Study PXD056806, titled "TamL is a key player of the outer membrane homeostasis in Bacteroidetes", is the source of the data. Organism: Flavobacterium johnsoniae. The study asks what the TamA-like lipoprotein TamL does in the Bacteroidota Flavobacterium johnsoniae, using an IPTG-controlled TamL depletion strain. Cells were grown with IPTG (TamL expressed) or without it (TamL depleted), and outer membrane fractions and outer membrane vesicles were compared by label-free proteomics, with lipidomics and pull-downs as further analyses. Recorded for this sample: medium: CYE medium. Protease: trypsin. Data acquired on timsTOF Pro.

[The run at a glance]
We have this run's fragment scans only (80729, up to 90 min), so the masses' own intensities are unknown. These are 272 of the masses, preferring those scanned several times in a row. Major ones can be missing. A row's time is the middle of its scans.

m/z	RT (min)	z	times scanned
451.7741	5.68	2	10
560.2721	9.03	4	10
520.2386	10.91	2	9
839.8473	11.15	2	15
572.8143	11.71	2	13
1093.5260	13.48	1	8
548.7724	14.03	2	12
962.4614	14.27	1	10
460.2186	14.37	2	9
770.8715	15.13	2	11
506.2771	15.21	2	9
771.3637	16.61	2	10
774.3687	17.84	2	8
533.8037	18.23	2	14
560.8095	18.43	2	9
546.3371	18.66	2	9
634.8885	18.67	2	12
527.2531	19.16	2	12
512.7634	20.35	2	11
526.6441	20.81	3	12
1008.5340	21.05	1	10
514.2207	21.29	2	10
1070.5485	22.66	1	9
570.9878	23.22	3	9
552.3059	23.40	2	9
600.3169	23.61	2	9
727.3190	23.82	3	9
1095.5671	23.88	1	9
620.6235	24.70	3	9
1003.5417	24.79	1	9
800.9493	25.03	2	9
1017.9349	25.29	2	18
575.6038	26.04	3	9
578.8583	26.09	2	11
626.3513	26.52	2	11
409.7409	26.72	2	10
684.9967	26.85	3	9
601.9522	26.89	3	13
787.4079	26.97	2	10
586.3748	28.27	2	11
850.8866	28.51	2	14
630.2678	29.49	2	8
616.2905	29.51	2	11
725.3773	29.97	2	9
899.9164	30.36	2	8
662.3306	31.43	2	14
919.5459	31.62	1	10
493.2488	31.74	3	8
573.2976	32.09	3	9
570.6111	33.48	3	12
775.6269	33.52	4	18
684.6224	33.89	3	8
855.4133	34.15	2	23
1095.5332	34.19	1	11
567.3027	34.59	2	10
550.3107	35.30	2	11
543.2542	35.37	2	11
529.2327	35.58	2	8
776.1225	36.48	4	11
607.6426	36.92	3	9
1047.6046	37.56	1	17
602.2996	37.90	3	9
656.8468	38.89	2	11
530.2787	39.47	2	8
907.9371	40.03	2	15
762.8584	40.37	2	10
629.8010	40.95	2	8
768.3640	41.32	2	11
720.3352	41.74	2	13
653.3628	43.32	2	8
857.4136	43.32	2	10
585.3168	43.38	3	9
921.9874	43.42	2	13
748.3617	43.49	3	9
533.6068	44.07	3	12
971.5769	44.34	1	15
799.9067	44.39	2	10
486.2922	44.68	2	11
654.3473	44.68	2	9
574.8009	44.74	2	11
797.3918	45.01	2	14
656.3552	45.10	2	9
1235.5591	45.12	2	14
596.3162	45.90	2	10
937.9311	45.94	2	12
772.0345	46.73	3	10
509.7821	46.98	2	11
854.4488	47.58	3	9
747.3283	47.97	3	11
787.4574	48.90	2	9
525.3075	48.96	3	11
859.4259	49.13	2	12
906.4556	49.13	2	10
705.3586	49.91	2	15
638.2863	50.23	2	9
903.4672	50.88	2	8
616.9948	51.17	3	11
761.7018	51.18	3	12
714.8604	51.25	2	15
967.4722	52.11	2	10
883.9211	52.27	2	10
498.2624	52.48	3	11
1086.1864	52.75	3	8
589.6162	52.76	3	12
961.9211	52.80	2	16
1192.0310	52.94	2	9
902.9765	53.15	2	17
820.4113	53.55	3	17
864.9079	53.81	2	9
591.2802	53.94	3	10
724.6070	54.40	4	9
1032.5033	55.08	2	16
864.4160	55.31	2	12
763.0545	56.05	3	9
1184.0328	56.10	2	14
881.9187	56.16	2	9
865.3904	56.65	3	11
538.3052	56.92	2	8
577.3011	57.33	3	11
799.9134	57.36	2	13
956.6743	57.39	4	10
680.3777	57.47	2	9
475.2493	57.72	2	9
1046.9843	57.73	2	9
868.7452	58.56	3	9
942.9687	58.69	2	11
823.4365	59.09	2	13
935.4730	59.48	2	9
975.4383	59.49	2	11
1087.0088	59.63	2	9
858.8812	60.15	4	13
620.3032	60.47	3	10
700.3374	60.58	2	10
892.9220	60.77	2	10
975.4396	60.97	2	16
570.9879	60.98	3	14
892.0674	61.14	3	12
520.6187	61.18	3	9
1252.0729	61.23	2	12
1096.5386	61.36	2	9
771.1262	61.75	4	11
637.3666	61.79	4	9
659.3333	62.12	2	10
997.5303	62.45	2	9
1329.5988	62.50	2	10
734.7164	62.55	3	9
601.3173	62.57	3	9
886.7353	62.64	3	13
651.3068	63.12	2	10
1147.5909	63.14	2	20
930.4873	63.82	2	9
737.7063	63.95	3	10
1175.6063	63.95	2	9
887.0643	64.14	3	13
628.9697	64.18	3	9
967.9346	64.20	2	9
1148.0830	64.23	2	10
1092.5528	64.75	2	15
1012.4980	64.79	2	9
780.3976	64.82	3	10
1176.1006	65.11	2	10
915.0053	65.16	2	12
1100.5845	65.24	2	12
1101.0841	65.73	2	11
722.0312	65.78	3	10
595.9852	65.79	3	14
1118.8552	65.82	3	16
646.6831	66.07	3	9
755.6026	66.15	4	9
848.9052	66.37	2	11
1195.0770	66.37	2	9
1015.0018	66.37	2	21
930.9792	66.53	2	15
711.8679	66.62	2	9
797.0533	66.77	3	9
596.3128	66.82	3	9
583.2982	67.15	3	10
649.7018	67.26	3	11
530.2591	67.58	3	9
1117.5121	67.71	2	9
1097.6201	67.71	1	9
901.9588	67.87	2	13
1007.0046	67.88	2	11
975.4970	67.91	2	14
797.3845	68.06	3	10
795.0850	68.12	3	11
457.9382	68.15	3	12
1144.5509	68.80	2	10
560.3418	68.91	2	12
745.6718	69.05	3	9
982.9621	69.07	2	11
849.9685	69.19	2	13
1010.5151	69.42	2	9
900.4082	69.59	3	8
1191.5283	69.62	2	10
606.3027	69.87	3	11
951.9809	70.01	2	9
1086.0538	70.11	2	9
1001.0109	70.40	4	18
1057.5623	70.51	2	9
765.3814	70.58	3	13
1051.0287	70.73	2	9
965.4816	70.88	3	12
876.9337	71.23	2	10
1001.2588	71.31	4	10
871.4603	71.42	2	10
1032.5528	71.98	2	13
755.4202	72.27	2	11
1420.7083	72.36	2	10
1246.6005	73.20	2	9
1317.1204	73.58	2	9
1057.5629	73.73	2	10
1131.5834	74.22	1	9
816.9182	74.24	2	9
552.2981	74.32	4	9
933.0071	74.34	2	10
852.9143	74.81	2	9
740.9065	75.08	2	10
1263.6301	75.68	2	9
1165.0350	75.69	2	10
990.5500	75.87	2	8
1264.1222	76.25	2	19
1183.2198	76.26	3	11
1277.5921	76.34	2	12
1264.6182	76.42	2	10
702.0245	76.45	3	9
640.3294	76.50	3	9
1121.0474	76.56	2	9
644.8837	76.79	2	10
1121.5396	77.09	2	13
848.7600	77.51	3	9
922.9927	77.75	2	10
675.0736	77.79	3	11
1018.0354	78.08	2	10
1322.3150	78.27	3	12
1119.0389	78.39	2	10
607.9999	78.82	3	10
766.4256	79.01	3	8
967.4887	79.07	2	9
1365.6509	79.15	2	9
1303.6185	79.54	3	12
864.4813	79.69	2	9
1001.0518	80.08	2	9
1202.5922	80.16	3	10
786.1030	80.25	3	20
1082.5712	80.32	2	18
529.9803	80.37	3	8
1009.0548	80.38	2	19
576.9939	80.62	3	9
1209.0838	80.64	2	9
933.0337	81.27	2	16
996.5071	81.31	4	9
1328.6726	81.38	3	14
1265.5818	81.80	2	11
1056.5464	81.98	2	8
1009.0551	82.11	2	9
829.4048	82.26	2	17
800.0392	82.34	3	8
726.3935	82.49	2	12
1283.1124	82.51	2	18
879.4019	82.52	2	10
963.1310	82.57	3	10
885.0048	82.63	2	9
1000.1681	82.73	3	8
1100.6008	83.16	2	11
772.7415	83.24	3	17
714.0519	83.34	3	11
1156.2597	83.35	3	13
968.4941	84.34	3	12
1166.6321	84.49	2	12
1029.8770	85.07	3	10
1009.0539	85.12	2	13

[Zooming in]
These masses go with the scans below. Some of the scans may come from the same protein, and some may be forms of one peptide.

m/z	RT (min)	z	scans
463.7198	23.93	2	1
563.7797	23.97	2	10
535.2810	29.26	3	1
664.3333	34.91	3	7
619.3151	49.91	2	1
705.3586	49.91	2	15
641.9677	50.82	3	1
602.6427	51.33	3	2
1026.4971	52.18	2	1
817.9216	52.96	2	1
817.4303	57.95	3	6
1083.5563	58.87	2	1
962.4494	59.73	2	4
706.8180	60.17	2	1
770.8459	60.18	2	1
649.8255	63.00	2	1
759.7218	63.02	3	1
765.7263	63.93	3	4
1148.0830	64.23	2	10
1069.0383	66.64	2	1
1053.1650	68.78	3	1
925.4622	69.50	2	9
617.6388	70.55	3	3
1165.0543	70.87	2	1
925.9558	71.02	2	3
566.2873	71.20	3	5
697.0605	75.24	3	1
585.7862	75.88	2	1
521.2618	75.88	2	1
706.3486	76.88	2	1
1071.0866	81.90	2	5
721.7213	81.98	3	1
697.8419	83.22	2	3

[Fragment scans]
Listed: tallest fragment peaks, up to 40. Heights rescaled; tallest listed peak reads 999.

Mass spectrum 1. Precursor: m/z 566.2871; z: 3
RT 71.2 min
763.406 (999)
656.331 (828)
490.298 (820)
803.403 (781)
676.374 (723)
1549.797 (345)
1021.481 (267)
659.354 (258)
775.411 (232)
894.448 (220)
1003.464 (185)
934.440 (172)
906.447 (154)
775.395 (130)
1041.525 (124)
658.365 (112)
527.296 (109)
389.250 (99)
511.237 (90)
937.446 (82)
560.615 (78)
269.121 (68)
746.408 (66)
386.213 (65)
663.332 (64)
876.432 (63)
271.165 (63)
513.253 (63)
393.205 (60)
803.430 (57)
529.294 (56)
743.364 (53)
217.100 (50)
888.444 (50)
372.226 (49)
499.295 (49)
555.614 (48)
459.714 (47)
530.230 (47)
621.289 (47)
Rank 1: ERQIEFMSWTTLR
Match confidence: firm, 99%
Protein: RagB/SusD domain protein (Fjoh_4815, A5FAF6)
Annotation:
389.250	y3
490.298	y4
676.374	y5
763.406	y6
894.448	y7
1041.525	y8
527.296	b4
656.331	b5
803.403	b6
934.440	b7
1021.481	b8
511.237	b8++
372.226	y3-NH3
658.365	y5-H2O
659.354	y5-NH3
876.432	y7-H2O
1549.797	y12-H2O
775.395	y12-H2O++
269.121	b2-NH3
393.205	b6-H2O++
1003.464	b8-H2O
386.213	a3
499.295	a4
775.411	a6
906.447	a7
560.615	precursor-NH3+++

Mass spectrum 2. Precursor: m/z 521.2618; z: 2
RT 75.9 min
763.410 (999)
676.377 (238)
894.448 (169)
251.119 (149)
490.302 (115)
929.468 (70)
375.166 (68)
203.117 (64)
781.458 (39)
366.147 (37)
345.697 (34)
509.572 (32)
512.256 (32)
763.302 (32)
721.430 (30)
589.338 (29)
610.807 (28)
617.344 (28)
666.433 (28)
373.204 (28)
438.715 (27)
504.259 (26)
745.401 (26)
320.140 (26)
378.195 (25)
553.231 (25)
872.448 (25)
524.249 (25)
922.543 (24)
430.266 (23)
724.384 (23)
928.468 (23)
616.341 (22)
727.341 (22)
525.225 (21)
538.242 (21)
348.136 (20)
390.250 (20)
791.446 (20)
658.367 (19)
Against scan 1, the neutral mass is about 655.33 Da lighter. Shared peaks include scan 1's y4, y5, y6 and y7. Moved by the same mass: that scan's b8 to 366.147 (b3 here).
Rank 1: FMSWTTLR
Match confidence: firm, 99%
Protein: RagB/SusD domain protein (Fjoh_4815, A5FAF6)
Annotation:
490.302	y4
676.377	y5
763.410	y6
894.448	y7
366.147	b3
658.367	y5-H2O
745.401	y6-H2O
373.204	y6-H2O++
348.136	b3-H2O
251.119	a2
512.256	precursor-H2O++
375.166	int SWT

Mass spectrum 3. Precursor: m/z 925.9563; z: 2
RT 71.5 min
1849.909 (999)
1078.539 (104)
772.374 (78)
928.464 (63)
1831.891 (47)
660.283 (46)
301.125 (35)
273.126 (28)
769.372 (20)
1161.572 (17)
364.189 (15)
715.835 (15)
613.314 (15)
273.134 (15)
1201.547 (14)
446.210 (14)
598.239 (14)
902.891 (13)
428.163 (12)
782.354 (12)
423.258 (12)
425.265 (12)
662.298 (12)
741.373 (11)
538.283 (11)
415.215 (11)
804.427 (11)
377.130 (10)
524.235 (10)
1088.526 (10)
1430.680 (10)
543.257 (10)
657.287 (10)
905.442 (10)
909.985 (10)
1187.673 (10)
Rank 1: HYLMN(+0.98)IPTNDIDLYK
Match confidence: tentative, 55%
Alternative assignments: HYLMNIPTNDIDLYK via the M+1 peak (speculative, 20%)
The 1 Da shift has two readings: isotope or deamidation.
Protein: RagB/SusD domain protein (Fjoh_4815, A5FAF6), if the peptide is right
Annotation for the first candidate:
423.258	y3
538.283	y4
1078.539	y9
301.125	b2
660.283	b5
543.257	b9++
273.134	a2

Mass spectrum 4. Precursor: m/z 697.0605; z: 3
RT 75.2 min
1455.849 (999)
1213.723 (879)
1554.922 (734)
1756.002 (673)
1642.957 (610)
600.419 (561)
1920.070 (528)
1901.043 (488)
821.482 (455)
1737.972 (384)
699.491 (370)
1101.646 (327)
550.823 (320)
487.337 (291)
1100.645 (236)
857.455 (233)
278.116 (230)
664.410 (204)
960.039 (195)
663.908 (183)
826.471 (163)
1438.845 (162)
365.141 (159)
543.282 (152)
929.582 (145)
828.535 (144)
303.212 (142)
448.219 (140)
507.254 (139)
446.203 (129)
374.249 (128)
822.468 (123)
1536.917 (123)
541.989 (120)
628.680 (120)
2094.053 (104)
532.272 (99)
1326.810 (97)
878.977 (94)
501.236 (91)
Rank 1: GLYNSVELLGNTEVILAKR
Match confidence: firm, 99%
Protein: RagB/SusD domain protein (Fjoh_4815, A5FAF6)
Annotation:
303.212	y2
374.249	y3
487.337	y4
600.419	y5
699.491	y6
828.535	y7
929.582	y8
1100.645	y10
550.823	y10++
1213.723	y11
1326.810	y12
663.908	y12++
1455.849	y13
1554.922	y14
821.482	y15++
1756.002	y16
960.039	y17++
448.219	b4
1438.845	y13-NH3
1536.917	y14-H2O
1737.972	y16-H2O
1901.043	y17-H2O
278.116	int YN
664.410	y12++ isotope

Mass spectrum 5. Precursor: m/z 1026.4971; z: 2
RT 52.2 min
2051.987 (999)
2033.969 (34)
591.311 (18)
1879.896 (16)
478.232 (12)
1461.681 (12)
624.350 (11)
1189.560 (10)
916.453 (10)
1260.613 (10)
Rank 1: TAYAALSNAC(+57.02)LYEGTYRK
Match confidence: good, 90%
Protein: RagB/SusD domain protein (Fjoh_4815, A5FAF6)
Annotation:
624.350	y5
916.453	y7
1189.560	y9
1260.613	y10
1461.681	y12
1879.896	y16
478.232	b5
591.311	b6
2051.987	precursor

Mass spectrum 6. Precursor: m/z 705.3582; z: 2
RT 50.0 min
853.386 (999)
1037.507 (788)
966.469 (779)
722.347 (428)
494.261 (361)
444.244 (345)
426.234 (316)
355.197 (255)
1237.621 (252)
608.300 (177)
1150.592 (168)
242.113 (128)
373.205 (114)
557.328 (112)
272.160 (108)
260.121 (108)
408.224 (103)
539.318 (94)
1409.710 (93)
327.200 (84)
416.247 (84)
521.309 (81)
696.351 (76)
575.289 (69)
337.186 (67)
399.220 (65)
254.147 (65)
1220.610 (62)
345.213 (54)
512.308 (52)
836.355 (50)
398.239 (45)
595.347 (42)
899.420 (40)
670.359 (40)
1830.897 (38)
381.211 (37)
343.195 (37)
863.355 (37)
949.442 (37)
Rank 1: TASLAIMNNPSYK
Match confidence: firm, 99%
Protein: RagB/SusD domain protein (Fjoh_4815, A5FAF6)
Annotation:
494.261	y4
608.300	y5
722.347	y6
853.386	y7
966.469	y8
1037.507	y9
1150.592	y10
1237.621	y11
260.121	b3
373.205	b4
444.244	b5
557.328	b6
836.355	y7-NH3
949.442	y8-NH3
242.113	b3-H2O
355.197	b4-H2O
426.234	b5-H2O
539.318	b6-H2O
670.359	b7-H2O
899.420	b9-NH3
345.213	a4
416.247	a5
696.351	precursor-H2O++
1409.710	precursor
254.147	int ASL-H2O
272.160	int ASL
343.195	int ASLA

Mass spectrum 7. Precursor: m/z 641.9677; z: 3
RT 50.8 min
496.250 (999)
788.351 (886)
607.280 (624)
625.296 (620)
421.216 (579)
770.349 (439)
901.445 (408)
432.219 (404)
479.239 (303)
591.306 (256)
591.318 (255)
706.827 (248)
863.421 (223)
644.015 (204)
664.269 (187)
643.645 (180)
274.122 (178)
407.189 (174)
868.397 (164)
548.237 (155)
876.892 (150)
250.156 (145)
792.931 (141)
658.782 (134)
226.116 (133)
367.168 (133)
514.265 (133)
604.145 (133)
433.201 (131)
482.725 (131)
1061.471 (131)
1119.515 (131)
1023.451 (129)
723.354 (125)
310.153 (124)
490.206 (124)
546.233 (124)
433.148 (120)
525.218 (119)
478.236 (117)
Against scan 5, this peptide measures about 128.10 Da lighter. Recurring here: scan 5's b5 and b6. Moved by the same mass: that scan's y5 to 496.250 (y4 here), y7 to 788.351 (y6 here), y9 to 1061.471 (y8 here).
Rank 1: TAYAALSNAC(+57.02)LYEGTYR
Match confidence: firm, 99%
Protein: RagB/SusD domain protein (Fjoh_4815, A5FAF6)
Annotation:
496.250	y4
625.296	y5
788.351	y6
901.445	y7
1061.471	y8
407.189	b4
478.236	b5
591.318	b6
863.421	b9
1023.451	b10
421.216	y3-H2O
607.280	y5-H2O
770.349	y6-H2O
658.782	y11-NH3++
1119.515	b11-NH3
274.122	int C(+57.02)L
433.148	int SNAC(+57.02)

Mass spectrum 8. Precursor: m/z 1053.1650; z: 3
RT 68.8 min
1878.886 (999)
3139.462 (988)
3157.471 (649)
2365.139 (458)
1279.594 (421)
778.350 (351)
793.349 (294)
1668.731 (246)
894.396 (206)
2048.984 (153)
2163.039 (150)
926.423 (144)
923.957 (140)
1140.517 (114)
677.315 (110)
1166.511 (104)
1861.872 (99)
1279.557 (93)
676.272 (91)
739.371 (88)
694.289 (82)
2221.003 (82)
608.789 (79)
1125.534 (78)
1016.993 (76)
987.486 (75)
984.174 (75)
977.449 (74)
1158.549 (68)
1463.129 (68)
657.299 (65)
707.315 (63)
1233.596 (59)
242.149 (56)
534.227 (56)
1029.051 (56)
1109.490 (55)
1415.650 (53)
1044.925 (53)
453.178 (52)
Rank 1: WAADSYVTTNGLPIQQTGNSQFTGDDTAAK
Match confidence: good, 90%
Protein: RagB/SusD domain protein (Fjoh_4815, A5FAF6)
Annotation:
677.315	y7
778.350	y8
1140.517	y11
1668.731	y16
1878.886	y18
2048.984	y20
2163.039	y21
2365.139	y23
694.289	b6
793.349	b7
894.396	b8
1109.490	b10
1166.511	b11
1279.594	b12
1861.872	y18-NH3
987.486	y19-H2O++
676.272	b6-H2O
977.449	b9-H2O
3157.471	precursor
242.149	int IQ

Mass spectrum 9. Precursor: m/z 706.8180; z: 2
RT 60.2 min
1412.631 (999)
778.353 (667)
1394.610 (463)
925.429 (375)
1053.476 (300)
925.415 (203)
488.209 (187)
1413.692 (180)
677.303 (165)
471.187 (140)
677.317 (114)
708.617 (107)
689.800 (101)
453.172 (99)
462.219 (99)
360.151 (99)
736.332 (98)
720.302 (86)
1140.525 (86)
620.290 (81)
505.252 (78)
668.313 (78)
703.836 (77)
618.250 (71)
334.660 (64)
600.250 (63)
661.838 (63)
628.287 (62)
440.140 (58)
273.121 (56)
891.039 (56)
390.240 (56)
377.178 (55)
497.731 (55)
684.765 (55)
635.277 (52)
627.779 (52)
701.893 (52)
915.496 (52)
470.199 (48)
Compared with scan 8, this peptide measures about 1744.85 Da lighter. The peaks in common include that scan's y7, y8 and y11. Moved by the same mass: that scan's y23 to 620.290 (y6 here).
Rank 1: TGNSQFTGDDTAAK
Match confidence: firm, 99%
Protein: RagB/SusD domain protein (Fjoh_4815, A5FAF6)
Annotation:
390.240	y4
505.252	y5
620.290	y6
677.317	y7
778.353	y8
925.429	y9
1053.476	y10
1140.525	y11
627.779	y12++
273.121	b3
360.151	b4
488.209	b5
635.277	b6
736.332	b7
470.199	b5-H2O
471.187	b5-NH3
618.250	b6-NH3
1412.631	precursor

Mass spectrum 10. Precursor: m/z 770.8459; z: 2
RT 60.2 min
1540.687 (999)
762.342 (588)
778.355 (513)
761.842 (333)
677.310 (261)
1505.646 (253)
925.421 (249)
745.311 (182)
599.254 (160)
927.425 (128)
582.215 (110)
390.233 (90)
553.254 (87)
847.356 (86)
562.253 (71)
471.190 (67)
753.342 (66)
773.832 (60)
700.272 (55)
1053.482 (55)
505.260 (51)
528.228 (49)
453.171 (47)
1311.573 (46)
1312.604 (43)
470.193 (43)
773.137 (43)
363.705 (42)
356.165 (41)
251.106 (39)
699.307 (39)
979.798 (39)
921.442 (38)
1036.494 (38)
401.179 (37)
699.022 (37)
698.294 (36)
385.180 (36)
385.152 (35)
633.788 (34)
Compared with scan 9, this peptide measures about 128.06 Da heavier. Recurring here: scan 9's y4, y5, y7, y8, y9 and y10. Shifted by that mass: that scan's b3 to 401.179 (b4 here).
Rank 1: QTGNSQFTGDDTAAK
Match confidence: firm, 99%
Protein: RagB/SusD domain protein (Fjoh_4815, A5FAF6)
Annotation:
390.233	y4
505.260	y5
677.310	y7
778.355	y8
925.421	y9
1053.482	y10
1311.573	y13
401.179	b4
562.253	y11-NH3++
698.294	y14-NH3++
470.193	b5-H2O
471.190	b5-NH3
847.356	b8-NH3
761.842	precursor-H2O++
762.342	precursor-NH3++
1540.687	precursor

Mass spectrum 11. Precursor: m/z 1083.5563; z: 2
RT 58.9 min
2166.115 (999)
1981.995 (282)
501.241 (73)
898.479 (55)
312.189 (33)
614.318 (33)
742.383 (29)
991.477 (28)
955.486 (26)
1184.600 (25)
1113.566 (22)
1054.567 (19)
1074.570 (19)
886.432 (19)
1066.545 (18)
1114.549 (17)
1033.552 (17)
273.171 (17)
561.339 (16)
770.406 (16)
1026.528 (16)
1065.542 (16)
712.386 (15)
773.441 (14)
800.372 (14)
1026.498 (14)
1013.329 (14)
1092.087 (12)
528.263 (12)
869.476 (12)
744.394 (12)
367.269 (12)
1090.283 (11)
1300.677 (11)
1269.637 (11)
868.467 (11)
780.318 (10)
Rank 1: IAPLTTDGVNASAGGVQINDPR
Match confidence: firm, 99%
Protein: RagB/SusD domain protein (Fjoh_4815, A5FAF6)
Annotation:
501.241	y4
614.318	y5
742.383	y6
898.479	y8
955.486	y9
1026.528	y10
1113.566	y11
1184.600	y12
886.432	y18++
1981.995	y20
712.386	b7
868.467	b9
1074.570	precursor-H2O++
2166.115	precursor
312.189	int PLT
528.263	int PLTTD

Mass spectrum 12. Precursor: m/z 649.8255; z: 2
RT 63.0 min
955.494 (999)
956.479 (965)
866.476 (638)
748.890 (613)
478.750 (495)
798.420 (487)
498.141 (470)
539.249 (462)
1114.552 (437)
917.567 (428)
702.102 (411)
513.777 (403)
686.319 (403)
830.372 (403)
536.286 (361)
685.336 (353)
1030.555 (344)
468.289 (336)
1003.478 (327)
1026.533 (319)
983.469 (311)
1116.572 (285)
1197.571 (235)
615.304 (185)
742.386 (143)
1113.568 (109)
Relative to scan 11, this peptide measures about 867.46 Da lighter. The peaks in common include scan 11's y6, y9, y10 and y11.
Rank 1: NASAGGVQINDPR
Match confidence: firm, 99%
Protein: RagB/SusD domain protein (Fjoh_4815, A5FAF6)
Annotation:
742.386	y6
955.494	y9
1026.533	y10
513.777	y10++
1113.568	y11
685.336	b8
798.420	b9
539.249	b7-H2O

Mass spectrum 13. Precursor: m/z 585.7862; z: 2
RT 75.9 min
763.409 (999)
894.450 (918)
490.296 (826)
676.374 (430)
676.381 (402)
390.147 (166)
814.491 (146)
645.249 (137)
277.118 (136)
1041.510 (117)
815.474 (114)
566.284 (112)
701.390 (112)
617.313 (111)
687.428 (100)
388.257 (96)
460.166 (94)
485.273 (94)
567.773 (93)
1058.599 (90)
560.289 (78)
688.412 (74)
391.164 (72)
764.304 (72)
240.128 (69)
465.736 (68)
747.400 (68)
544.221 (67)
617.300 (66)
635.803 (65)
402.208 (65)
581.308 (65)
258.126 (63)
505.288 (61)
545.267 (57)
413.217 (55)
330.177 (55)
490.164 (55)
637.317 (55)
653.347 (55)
Relative to scan 2, the neutral mass is about 129.05 Da heavier. The peaks in common include that scan's y4, y5, y6 and y7.
Rank 1: EFMSWTTLR
Match confidence: firm, 99%
Protein: RagB/SusD domain protein (Fjoh_4815, A5FAF6)
Annotation:
490.296	y4
676.381	y5
763.409	y6
894.450	y7
1041.510	y8
277.118	b2
330.177	y5-NH3++
390.147	b3-H2O
764.304	b6-H2O

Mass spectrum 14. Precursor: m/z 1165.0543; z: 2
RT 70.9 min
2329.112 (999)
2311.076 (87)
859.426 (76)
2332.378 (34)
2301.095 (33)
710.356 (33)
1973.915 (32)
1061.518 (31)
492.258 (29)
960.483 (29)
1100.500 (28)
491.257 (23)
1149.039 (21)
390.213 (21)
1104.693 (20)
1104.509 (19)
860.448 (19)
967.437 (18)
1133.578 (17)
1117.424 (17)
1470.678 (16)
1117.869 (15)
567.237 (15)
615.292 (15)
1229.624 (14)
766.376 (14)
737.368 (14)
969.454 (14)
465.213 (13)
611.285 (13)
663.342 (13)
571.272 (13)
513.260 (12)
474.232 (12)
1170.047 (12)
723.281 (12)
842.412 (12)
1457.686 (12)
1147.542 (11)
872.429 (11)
Rank 1: GYVFELYNNPATTGPDVTTGGR
Match confidence: good, 90%
Protein: RagB/SusD domain protein (Fjoh_4815, A5FAF6)
Annotation:
390.213	y4
491.257	y5
859.426	y9
960.483	y10
1061.518	y11
1229.624	y13
1457.686	y15
872.429	b7
1100.500	b9
1470.678	b13
474.232	y5-NH3
842.412	y9-NH3
969.454	b8-NH3
2329.112	precursor

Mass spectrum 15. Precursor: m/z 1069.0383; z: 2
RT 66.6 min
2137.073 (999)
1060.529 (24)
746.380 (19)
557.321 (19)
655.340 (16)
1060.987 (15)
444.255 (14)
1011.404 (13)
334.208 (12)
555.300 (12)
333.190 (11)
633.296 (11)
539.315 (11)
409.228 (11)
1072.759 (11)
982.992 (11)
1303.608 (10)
Rank 1: TASLAIMNNPSYKLNADWK
Match confidence: good, 90%
Protein: RagB/SusD domain protein (Fjoh_4815, A5FAF6)
Annotation:
333.190	y2
633.296	y5
746.380	y6
982.992	y17++
557.321	b6
539.315	b6-H2O
1060.529	precursor-NH3++
2137.073	precursor

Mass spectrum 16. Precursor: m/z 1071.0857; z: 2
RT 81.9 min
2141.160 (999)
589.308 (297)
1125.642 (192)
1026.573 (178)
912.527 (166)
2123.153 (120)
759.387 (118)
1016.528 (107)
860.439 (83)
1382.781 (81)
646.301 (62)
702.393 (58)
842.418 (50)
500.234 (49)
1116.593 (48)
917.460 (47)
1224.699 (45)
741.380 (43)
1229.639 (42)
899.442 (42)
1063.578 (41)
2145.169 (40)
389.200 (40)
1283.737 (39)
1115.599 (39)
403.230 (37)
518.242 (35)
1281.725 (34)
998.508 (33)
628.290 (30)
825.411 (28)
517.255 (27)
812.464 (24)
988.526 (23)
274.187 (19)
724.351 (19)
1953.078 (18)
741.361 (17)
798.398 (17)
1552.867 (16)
Rank 1: TSSLEQLTGVVNPLIWEVR
Match confidence: firm, 99%
Protein: RagB/SusD domain protein (Fjoh_4815, A5FAF6)
Annotation:
274.187	y2
403.230	y3
589.308	y4
702.393	y5
912.527	y7
1026.573	y8
1125.642	y9
1224.699	y10
1281.725	y11
1382.781	y12
812.464	y14++
1953.078	y17
389.200	b4
518.242	b5
646.301	b6
759.387	b7
860.439	b8
917.460	b9
1016.528	b10
1115.599	b11
1229.639	b12
1552.867	b15
500.234	b5-H2O
628.290	b6-H2O
741.380	b7-H2O
842.418	b8-H2O
899.442	b9-H2O
998.508	b10-H2O
988.526	a10
2141.160	precursor
1116.593	b11 isotope

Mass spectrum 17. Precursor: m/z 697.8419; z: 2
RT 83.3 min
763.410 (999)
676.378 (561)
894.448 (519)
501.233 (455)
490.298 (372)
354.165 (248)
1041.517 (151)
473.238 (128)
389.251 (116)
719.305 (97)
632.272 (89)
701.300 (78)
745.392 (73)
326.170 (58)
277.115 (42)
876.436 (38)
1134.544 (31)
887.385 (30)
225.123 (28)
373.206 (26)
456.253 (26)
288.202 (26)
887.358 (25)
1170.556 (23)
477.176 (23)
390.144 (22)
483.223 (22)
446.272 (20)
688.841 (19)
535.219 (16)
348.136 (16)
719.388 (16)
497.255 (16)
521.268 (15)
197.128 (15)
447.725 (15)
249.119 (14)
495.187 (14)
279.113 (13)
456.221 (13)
Against scan 13, this peptide measures about 224.11 Da heavier. The peaks in common include scan 13's y4, y5, y6, y7 and y8. Moved by the same mass: scan 13's b2 to 501.233 (b4 here).
Rank 1: (-17.03)-QIEFMSWTTLR
Match confidence: firm, 99%
Protein: RagB/SusD domain protein (Fjoh_4815, A5FAF6)
Annotation:
288.202	y2
389.251	y3
490.298	y4
676.378	y5
763.410	y6
894.448	y7
447.725	y7++
1041.517	y8
1170.556	y9
225.123	b2
354.165	b3
501.233	b4
632.272	b5
719.305	b6
745.392	y6-H2O
373.206	y6-H2O++
876.436	y7-H2O
483.223	b4-H2O
701.300	b6-H2O
197.128	a2
326.170	a3
473.238	a4
688.841	precursor-H2O++
277.115	int EF
495.187	int EFMS

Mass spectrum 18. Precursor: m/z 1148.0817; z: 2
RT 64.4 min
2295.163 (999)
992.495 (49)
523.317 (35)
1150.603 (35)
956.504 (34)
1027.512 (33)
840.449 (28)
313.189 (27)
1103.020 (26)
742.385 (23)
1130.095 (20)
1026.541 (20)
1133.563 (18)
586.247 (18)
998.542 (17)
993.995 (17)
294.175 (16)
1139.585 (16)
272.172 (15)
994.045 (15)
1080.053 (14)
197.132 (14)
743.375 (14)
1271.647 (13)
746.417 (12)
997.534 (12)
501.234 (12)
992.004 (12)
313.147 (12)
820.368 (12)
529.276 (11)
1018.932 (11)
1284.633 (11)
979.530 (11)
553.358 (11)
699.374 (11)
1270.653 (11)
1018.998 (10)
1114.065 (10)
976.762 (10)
Against scan 11, the neutral mass is about 129.05 Da heavier. Shared peaks include that scan's y4, y6 and y10.
Rank 1: AGIAPLTTDGVN(+0.98)ASAGGVQINDPR
Match confidence: fair, 65%
Protein: RagB/SusD domain protein (Fjoh_4815, A5FAF6), if the peptide is right
Annotation:
272.172	y2
501.234	y4
742.385	y6
1026.541	y10
992.004	y20++
1027.512	y21++
313.189	b4
523.317	b6
840.449	b9
1018.998	y21-NH3++
1139.585	precursor-NH3++
2295.163	precursor

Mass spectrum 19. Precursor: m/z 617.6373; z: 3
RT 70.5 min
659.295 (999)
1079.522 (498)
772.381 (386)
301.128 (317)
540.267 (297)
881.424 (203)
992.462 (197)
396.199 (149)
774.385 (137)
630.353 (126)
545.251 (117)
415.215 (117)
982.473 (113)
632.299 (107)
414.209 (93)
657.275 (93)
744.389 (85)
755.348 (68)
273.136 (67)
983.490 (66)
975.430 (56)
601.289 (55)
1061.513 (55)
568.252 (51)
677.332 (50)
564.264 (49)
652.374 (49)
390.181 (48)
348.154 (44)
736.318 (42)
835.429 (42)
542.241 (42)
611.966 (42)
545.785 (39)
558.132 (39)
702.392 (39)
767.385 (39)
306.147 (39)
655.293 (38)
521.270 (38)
Rank 1: HYLMNIPTN(+0.98)DIDLYK
Match confidence: tentative, 55%
Protein: RagB/SusD domain protein (Fjoh_4815, A5FAF6), if the peptide is right
Annotation:
881.424	y7
982.473	y8
1079.522	y9
540.267	y9++
301.128	b2
414.209	b3
545.251	b4
659.295	b5
772.381	b6
521.270	y4-NH3
1061.513	y9-H2O
767.385	y13-NH3++
396.199	b3-H2O
755.348	b6-NH3
273.136	a2
744.389	a6
611.966	precursor-NH3+++
542.241	int PTN(+0.98)DI
657.275	int PTN(+0.98)DID

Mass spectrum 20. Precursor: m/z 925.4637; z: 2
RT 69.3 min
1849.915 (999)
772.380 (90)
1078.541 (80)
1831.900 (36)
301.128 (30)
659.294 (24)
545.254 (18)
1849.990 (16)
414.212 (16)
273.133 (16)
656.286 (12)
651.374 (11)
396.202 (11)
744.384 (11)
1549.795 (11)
Rank 1: HYLMNIPTNDIDLYK
Match confidence: good, 90%
Protein: RagB/SusD domain protein (Fjoh_4815, A5FAF6)
Annotation:
651.374	y5
1078.541	y9
1549.795	y13
301.128	b2
414.212	b3
545.254	b4
659.294	b5
772.380	b6
396.202	b3-H2O
273.133	a2
744.384	a6
1849.915	precursor
656.286	int PTNDID

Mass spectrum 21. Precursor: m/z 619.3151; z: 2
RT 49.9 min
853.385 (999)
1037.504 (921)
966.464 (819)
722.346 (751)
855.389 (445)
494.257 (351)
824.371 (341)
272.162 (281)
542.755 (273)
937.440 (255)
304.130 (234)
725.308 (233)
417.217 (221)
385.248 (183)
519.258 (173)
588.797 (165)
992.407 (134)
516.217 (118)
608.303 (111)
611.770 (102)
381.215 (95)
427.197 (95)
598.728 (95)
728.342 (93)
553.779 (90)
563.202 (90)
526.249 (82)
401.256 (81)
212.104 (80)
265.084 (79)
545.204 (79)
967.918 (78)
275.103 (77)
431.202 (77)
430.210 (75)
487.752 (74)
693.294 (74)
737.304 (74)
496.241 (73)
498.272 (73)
Relative to scan 6, this peptide measures about 172.09 Da lighter. The peaks in common include scan 6's y4, y5, y6, y7, y8 and y9. Shifted by that mass: scan 6's b5 to 272.162 (b3 here), b6 to 385.248 (b4 here).
Rank 1: SLAIMNNPSYK
Match confidence: firm, 99%
Protein: RagB/SusD domain protein (Fjoh_4815, A5FAF6)
Annotation:
494.257	y4
608.303	y5
722.346	y6
853.385	y7
427.197	y7++
966.464	y8
1037.504	y9
519.258	y9++
272.162	b3
385.248	b4
498.272	b5-H2O
212.104	int NP
430.210	int AIMN

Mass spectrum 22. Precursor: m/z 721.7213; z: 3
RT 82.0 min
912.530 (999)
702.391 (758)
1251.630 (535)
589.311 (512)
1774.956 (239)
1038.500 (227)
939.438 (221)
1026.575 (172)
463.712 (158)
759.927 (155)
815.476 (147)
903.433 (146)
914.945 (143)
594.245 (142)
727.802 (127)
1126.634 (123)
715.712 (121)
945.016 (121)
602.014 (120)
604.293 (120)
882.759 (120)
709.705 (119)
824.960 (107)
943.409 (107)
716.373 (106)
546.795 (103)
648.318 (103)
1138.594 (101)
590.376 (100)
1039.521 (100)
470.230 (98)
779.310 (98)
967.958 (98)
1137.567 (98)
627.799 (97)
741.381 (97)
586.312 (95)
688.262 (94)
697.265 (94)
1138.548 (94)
Rank 1: TSSLEQLTGVVNPLIWEVR + a sodium ion in place of a proton (+21.982 Da) (site open)
Match confidence: tentative, 40%
Protein: RagB/SusD domain protein (Fjoh_4815, A5FAF6), if the peptide is right
Annotation:
589.311	y4
702.391	y5
815.476	y6
912.530	y7
1026.575	y8
1774.956	y15
939.438	b9
1038.500	b10
1137.567	b11
1251.630	b12
715.712	precursor-H2O+++

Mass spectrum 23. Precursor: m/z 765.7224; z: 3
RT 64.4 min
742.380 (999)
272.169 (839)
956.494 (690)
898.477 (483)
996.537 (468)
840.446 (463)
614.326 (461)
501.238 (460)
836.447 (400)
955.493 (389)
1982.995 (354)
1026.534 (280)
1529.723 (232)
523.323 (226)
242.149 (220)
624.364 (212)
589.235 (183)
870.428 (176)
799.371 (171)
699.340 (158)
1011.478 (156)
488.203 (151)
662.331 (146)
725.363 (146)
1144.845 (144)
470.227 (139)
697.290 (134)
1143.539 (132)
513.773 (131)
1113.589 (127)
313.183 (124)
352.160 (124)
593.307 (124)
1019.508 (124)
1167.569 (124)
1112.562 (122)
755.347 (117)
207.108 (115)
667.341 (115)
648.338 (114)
Relative to scan 11, this peptide measures about 129.05 Da heavier. The peaks in common include scan 11's y4, y5, y6, y8, y9 and y10.
Rank 1: AGIAPLTTDGVN(+0.98)ASAGGVQINDPR
Match confidence: good, 90%
Protein: RagB/SusD domain protein (Fjoh_4815, A5FAF6)
Annotation:
272.169	y2
501.238	y4
614.326	y5
742.380	y6
898.477	y8
955.493	y9
1026.534	y10
513.773	y10++
1982.995	y20
1112.562	y23++
242.149	b3
313.183	b4
523.323	b6
624.364	b7
840.446	b9
996.537	b11
725.363	y6-NH3
1167.569	y12-NH3

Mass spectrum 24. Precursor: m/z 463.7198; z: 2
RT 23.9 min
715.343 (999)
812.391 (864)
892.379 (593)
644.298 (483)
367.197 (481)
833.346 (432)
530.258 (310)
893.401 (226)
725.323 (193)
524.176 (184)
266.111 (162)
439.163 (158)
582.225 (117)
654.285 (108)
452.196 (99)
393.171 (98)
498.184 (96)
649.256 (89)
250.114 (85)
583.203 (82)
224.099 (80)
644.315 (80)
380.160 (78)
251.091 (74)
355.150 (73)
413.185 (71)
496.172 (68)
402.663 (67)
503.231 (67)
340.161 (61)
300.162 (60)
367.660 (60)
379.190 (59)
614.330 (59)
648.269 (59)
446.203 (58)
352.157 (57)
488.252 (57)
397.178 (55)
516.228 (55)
Rank 1: NPANYGYK
Match confidence: firm, 99%
Protein: RagB/SusD domain protein (Fjoh_4815, A5FAF6)
Annotation:
367.197	y3
530.258	y4
644.298	y5
715.343	y6
812.391	y7
397.178	b4
266.111	b3-NH3
380.160	b4-NH3
446.203	int PANY

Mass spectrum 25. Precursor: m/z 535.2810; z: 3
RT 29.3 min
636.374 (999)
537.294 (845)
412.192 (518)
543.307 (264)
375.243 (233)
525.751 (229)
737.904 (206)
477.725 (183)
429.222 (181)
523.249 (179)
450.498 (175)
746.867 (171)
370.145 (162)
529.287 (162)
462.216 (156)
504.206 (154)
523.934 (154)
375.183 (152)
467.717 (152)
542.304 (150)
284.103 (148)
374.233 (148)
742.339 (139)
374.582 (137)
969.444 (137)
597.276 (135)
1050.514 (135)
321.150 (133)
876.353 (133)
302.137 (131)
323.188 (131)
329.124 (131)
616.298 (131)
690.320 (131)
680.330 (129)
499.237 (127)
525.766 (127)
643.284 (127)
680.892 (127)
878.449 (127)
Rank 1: KYHLGQDGS(-18.01)VYLNK
Match confidence: speculative, 20%
Alternative assignments: KYHLGQD(-18.01)GSVYLNK (speculative, 20%)
Too few site-determining ions to place the modification firmly.
Protein: RagB/SusD domain protein (Fjoh_4815, A5FAF6), if the peptide is right
Annotation for the first candidate:
374.233	y3
537.294	y4
636.374	y5
429.222	b3
542.304	b4
523.249	y10-NH3++
412.192	b3-NH3
1050.514	b10-NH3
525.751	b10-NH3++

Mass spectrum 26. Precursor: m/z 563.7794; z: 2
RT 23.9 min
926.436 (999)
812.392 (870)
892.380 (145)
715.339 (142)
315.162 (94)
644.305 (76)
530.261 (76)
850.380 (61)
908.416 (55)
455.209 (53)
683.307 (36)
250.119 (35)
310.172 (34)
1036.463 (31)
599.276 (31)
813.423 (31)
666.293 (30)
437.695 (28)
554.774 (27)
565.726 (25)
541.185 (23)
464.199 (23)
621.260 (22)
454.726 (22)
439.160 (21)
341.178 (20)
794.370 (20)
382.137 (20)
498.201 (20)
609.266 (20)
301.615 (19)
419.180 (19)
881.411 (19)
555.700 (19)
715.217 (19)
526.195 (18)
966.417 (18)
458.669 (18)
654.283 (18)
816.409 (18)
Relative to scan 24, this peptide measures about 200.12 Da heavier. Shared peaks include scan 24's y4, y5, y6 and y7.
Rank 1: TVNPANYGYK
Match confidence: firm, 99%
Protein: RagB/SusD domain protein (Fjoh_4815, A5FAF6)
Annotation:
310.172	y2
530.261	y4
644.305	y5
715.339	y6
812.392	y7
926.436	y8
315.162	b3
455.209	y8-NH3++
554.774	precursor-H2O++
498.201	int NYGY

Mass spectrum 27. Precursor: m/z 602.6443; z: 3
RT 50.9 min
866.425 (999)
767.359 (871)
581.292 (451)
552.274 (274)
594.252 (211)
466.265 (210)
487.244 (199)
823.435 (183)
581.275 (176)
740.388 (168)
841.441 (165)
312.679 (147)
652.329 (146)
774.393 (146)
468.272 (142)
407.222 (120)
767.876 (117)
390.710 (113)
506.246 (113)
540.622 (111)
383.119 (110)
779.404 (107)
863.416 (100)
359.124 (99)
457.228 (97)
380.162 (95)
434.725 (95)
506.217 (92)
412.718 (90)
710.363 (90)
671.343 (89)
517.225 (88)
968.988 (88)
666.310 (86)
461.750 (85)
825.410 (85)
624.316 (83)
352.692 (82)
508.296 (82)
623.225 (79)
Rank 1: IGTPVGSQTVVDAN(+0.98)GYVK
Match confidence: firm, 98%
Protein: RagB/SusD domain protein (Fjoh_4815, A5FAF6)
Annotation:
466.265	y4
581.292	y5
652.329	y6
767.359	y7
866.425	y8
740.388	b8
841.441	b9
710.363	y14-H2O++
823.435	b9-H2O

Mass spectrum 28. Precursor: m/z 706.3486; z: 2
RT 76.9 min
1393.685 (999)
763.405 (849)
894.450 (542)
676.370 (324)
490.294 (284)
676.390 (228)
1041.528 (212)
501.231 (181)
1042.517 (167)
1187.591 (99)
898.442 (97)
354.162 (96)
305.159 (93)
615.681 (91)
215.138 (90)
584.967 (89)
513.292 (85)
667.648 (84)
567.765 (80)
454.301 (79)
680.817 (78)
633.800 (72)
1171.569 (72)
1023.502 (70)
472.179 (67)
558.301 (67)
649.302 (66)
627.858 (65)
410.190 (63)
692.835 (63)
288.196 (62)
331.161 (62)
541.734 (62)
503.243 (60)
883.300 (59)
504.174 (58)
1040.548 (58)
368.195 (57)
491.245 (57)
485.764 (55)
Compared with scan 17, the neutral mass is about 17.01 Da heavier. Shared peaks include that scan's y4, y5, y6, y7 and y8.
Rank 1: QIEFMSWTTLR
Match confidence: good, 90%
Protein: RagB/SusD domain protein (Fjoh_4815, A5FAF6)
Annotation:
490.294	y4
676.370	y5
763.405	y6
894.450	y7
1041.528	y8
649.302	b5
1023.502	y8-H2O
354.162	b3-NH3
501.231	b4-NH3
215.138	int TL

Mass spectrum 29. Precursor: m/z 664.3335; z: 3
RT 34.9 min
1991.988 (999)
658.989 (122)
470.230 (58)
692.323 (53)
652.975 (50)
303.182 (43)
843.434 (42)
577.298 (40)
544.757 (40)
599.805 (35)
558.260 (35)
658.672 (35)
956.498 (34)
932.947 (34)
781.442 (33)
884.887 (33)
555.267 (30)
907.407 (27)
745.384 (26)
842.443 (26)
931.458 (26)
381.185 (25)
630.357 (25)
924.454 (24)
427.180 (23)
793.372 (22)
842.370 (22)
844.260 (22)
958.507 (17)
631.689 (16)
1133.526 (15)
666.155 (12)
Rank 1: KGDYLDTNKNPDVN(+0.98)LGAR
Match confidence: good, 90%
Protein: RagB/SusD domain protein (Fjoh_4815, A5FAF6)
Annotation:
303.182	y3
630.357	y6
745.384	y7
842.443	y8
956.498	y9
599.805	y11++
577.298	b5
692.323	b6
793.372	b7
907.407	b8
470.230	y9-NH3++

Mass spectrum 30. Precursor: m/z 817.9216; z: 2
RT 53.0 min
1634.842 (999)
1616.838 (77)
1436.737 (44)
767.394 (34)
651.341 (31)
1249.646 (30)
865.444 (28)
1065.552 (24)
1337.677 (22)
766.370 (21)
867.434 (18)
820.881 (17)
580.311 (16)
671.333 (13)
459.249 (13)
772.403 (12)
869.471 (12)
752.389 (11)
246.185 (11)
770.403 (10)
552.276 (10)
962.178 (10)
Rank 1: TPVGSQTVVDANGYVK
Match confidence: firm, 99%
Protein: RagB/SusD domain protein (Fjoh_4815, A5FAF6)
Annotation:
246.185	y2
580.311	y5
651.341	y6
766.370	y7
865.444	y8
1065.552	y10
1337.677	y13
1436.737	y14
767.394	y15++
671.333	b7
770.403	b8
869.471	b9
552.276	b6-H2O
752.389	b8-H2O
1634.842	precursor

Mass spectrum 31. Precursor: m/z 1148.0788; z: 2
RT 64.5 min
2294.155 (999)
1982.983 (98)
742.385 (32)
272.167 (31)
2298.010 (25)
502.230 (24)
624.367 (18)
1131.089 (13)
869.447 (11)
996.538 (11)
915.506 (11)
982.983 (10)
Rank 1: AGIAPLTTDGVN(+0.98)ASAGGVQINDPR
Match confidence: speculative, 35%
Alternative assignments: AGIAPLTTDGVNASAGGVQIN(+0.98)DPR (speculative, 15%)
Too few site-determining ions to place the modification firmly.
Protein: RagB/SusD domain protein (Fjoh_4815, A5FAF6), if the peptide is right
Annotation for the first candidate:
742.385	y6
1982.983	y20
624.367	b7
996.538	b11
982.983	y20-H2O++

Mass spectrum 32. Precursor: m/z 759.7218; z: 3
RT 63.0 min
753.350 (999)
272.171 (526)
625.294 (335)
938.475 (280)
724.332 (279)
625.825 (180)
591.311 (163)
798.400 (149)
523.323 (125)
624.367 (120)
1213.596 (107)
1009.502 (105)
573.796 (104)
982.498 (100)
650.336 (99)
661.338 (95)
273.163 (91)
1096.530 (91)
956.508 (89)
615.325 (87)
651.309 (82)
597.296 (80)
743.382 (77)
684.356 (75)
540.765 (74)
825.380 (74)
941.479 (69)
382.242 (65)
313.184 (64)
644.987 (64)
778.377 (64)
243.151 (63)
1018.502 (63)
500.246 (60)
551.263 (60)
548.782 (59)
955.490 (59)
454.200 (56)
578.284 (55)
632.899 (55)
Rank 1: AGIAPLTTDGVNASAGGVQIN(-17.03)DPR
Match confidence: speculative, 35%
Protein: RagB/SusD domain protein (Fjoh_4815, A5FAF6), if the peptide is right
Annotation:
272.171	y2
597.296	y5
938.475	y9
1009.502	y10
1096.530	y11
1018.502	y21++
313.184	b4
523.323	b6
624.367	b7

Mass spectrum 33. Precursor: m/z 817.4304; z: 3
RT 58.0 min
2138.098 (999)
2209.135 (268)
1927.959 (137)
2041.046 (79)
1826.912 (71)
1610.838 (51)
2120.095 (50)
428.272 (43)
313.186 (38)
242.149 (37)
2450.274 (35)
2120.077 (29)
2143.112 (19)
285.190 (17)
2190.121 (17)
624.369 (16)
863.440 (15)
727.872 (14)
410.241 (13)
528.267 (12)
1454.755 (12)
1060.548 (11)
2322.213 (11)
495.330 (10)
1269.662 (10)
Relative to scan 23, the neutral mass is about 155.12 Da heavier. Recurring here: scan 23's b3, b4 and b7. Shifted by that mass: scan 23's y20 to 2138.098 (y21 here).
Rank 1: AGIAPLTTDGVNASAGGVQINDPRR
Match confidence: firm, 99%
Protein: RagB/SusD domain protein (Fjoh_4815, A5FAF6)
Annotation:
428.272	y3
1269.662	y12
1454.755	y14
727.872	y14++
1610.838	y16
863.440	y17++
1826.912	y18
1927.959	y19
2041.046	y20
2138.098	y21
2209.135	y22
2322.213	y23
242.149	b3
313.186	b4
410.241	b5
624.369	b7
2120.077	b23
1060.548	y21-H2O++
285.190	a4
2450.274	precursor
528.267	int PLTTD

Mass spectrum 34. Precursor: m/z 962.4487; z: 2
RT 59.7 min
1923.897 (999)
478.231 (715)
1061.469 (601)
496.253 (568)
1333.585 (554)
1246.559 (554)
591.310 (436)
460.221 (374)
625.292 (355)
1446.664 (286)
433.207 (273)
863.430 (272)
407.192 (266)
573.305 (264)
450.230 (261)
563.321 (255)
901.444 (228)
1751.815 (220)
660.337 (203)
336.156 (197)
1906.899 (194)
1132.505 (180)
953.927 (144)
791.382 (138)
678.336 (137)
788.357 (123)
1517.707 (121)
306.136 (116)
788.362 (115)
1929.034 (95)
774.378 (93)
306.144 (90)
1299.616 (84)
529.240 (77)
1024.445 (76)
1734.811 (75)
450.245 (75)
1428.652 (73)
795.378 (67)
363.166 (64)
The same neutral mass as scan 7, in a different charge state, but 9 min later. Shared peaks include that scan's b5, b6, b9, y4, y5, y6, y7 and y8.
Rank 1: TAYAALSNAC(+57.02)LYEGTYR
Match confidence: firm, 99%
Protein: RagB/SusD domain protein (Fjoh_4815, A5FAF6)
Annotation:
496.253	y4
625.292	y5
788.357	y6
901.444	y7
1061.469	y8
1132.505	y9
1246.559	y10
1333.585	y11
1446.664	y12
1517.707	y13
1751.815	y15
336.156	b3
407.192	b4
478.231	b5
591.310	b6
678.336	b7
863.430	b9
1299.616	b12
1428.652	b13
1734.811	y15-NH3
460.221	b5-H2O
573.305	b6-H2O
660.337	b7-H2O
774.378	b8-H2O
563.321	a6
953.927	precursor-NH3++
1923.897	precursor
306.144	int AYA

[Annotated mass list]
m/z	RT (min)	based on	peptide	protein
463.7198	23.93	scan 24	NPANYGYK	RagB/SusD domain protein (A5FAF6)
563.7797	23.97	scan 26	TVNPANYGYK	RagB/SusD domain protein (A5FAF6)
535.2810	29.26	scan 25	KYHLGQDGS(-18.01)VYLNK (only a guess)	RagB/SusD domain protein (A5FAF6), if the peptide is right
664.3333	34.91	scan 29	KGDYLDTNKNPDVN(+0.98)LGAR	RagB/SusD domain protein (A5FAF6)
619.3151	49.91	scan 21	SLAIMNNPSYK	RagB/SusD domain protein (A5FAF6)
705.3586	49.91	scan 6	TASLAIMNNPSYK	RagB/SusD domain protein (A5FAF6)
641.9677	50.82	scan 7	TAYAALSNAC(+57.02)LYEGTYR	RagB/SusD domain protein (A5FAF6)
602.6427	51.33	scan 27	IGTPVGSQTVVDAN(+0.98)GYVK	RagB/SusD domain protein (A5FAF6)
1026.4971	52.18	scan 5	TAYAALSNAC(+57.02)LYEGTYRK	RagB/SusD domain protein (A5FAF6)
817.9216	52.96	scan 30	TPVGSQTVVDANGYVK	RagB/SusD domain protein (A5FAF6)
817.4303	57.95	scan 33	AGIAPLTTDGVNASAGGVQINDPRR	RagB/SusD domain protein (A5FAF6)
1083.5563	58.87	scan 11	IAPLTTDGVNASAGGVQINDPR	RagB/SusD domain protein (A5FAF6)
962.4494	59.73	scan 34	TAYAALSNAC(+57.02)LYEGTYR	RagB/SusD domain protein (A5FAF6)
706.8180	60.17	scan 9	TGNSQFTGDDTAAK	RagB/SusD domain protein (A5FAF6)
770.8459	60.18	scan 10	QTGNSQFTGDDTAAK	RagB/SusD domain protein (A5FAF6)
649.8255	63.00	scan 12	NASAGGVQINDPR	RagB/SusD domain protein (A5FAF6)
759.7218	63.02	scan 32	AGIAPLTTDGVNASAGGVQIN(-17.03)DPR (only a guess)	RagB/SusD domain protein (A5FAF6), if the peptide is right
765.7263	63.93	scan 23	AGIAPLTTDGVN(+0.98)ASAGGVQINDPR	RagB/SusD domain protein (A5FAF6)
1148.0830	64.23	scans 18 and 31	AGIAPLTTDGVN(+0.98)ASAGGVQINDPR (uncertain)	RagB/SusD domain protein (A5FAF6), if the peptide is right
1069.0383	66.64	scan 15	TASLAIMNNPSYKLNADWK	RagB/SusD domain protein (A5FAF6)
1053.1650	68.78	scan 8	WAADSYVTTNGLPIQQTGNSQFTGDDTAAK	RagB/SusD domain protein (A5FAF6)
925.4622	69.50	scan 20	HYLMNIPTNDIDLYK	RagB/SusD domain protein (A5FAF6)
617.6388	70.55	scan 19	HYLMNIPTN(+0.98)DIDLYK (uncertain)	RagB/SusD domain protein (A5FAF6), if the peptide is right
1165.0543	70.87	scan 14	GYVFELYNNPATTGPDVTTGGR	RagB/SusD domain protein (A5FAF6)
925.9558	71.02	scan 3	HYLMN(+0.98)IPTNDIDLYK (uncertain)	RagB/SusD domain protein (A5FAF6), if the peptide is right
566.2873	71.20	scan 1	ERQIEFMSWTTLR	RagB/SusD domain protein (A5FAF6)
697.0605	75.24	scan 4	GLYNSVELLGNTEVILAKR	RagB/SusD domain protein (A5FAF6)
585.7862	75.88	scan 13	EFMSWTTLR	RagB/SusD domain protein (A5FAF6)
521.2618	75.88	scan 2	FMSWTTLR	RagB/SusD domain protein (A5FAF6)
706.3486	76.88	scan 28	QIEFMSWTTLR	RagB/SusD domain protein (A5FAF6)
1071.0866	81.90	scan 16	TSSLEQLTGVVNPLIWEVR	RagB/SusD domain protein (A5FAF6)
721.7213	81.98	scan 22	TSSLEQLTGVVNPLIWEVR plus a sodium ion in place of a proton (+21.982 Da), site not determined (only a guess)	RagB/SusD domain protein (A5FAF6), if the peptide is right
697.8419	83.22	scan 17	(-17.03)-QIEFMSWTTLR	RagB/SusD domain protein (A5FAF6)

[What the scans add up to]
- Scans 1, 2, 4, 5, 6, 7, 8, 9, 10, 11, 12, 13, 14, 15, 16, 17, 20, 21, 23, 24, 26, 27, 28, 29, 30, 33 and 34: 25 peptides of RagB/SusD domain protein (Fjoh_4815, A5FAF6). These scans cover residues 213-230, 246-283, 309-338, 350-359, 373-394, 437-480, 482-494, 503-538 and 551-565 of its 577 residues. Scans 3, 18, 19, 22, 25, 31 and 32 may belong here too.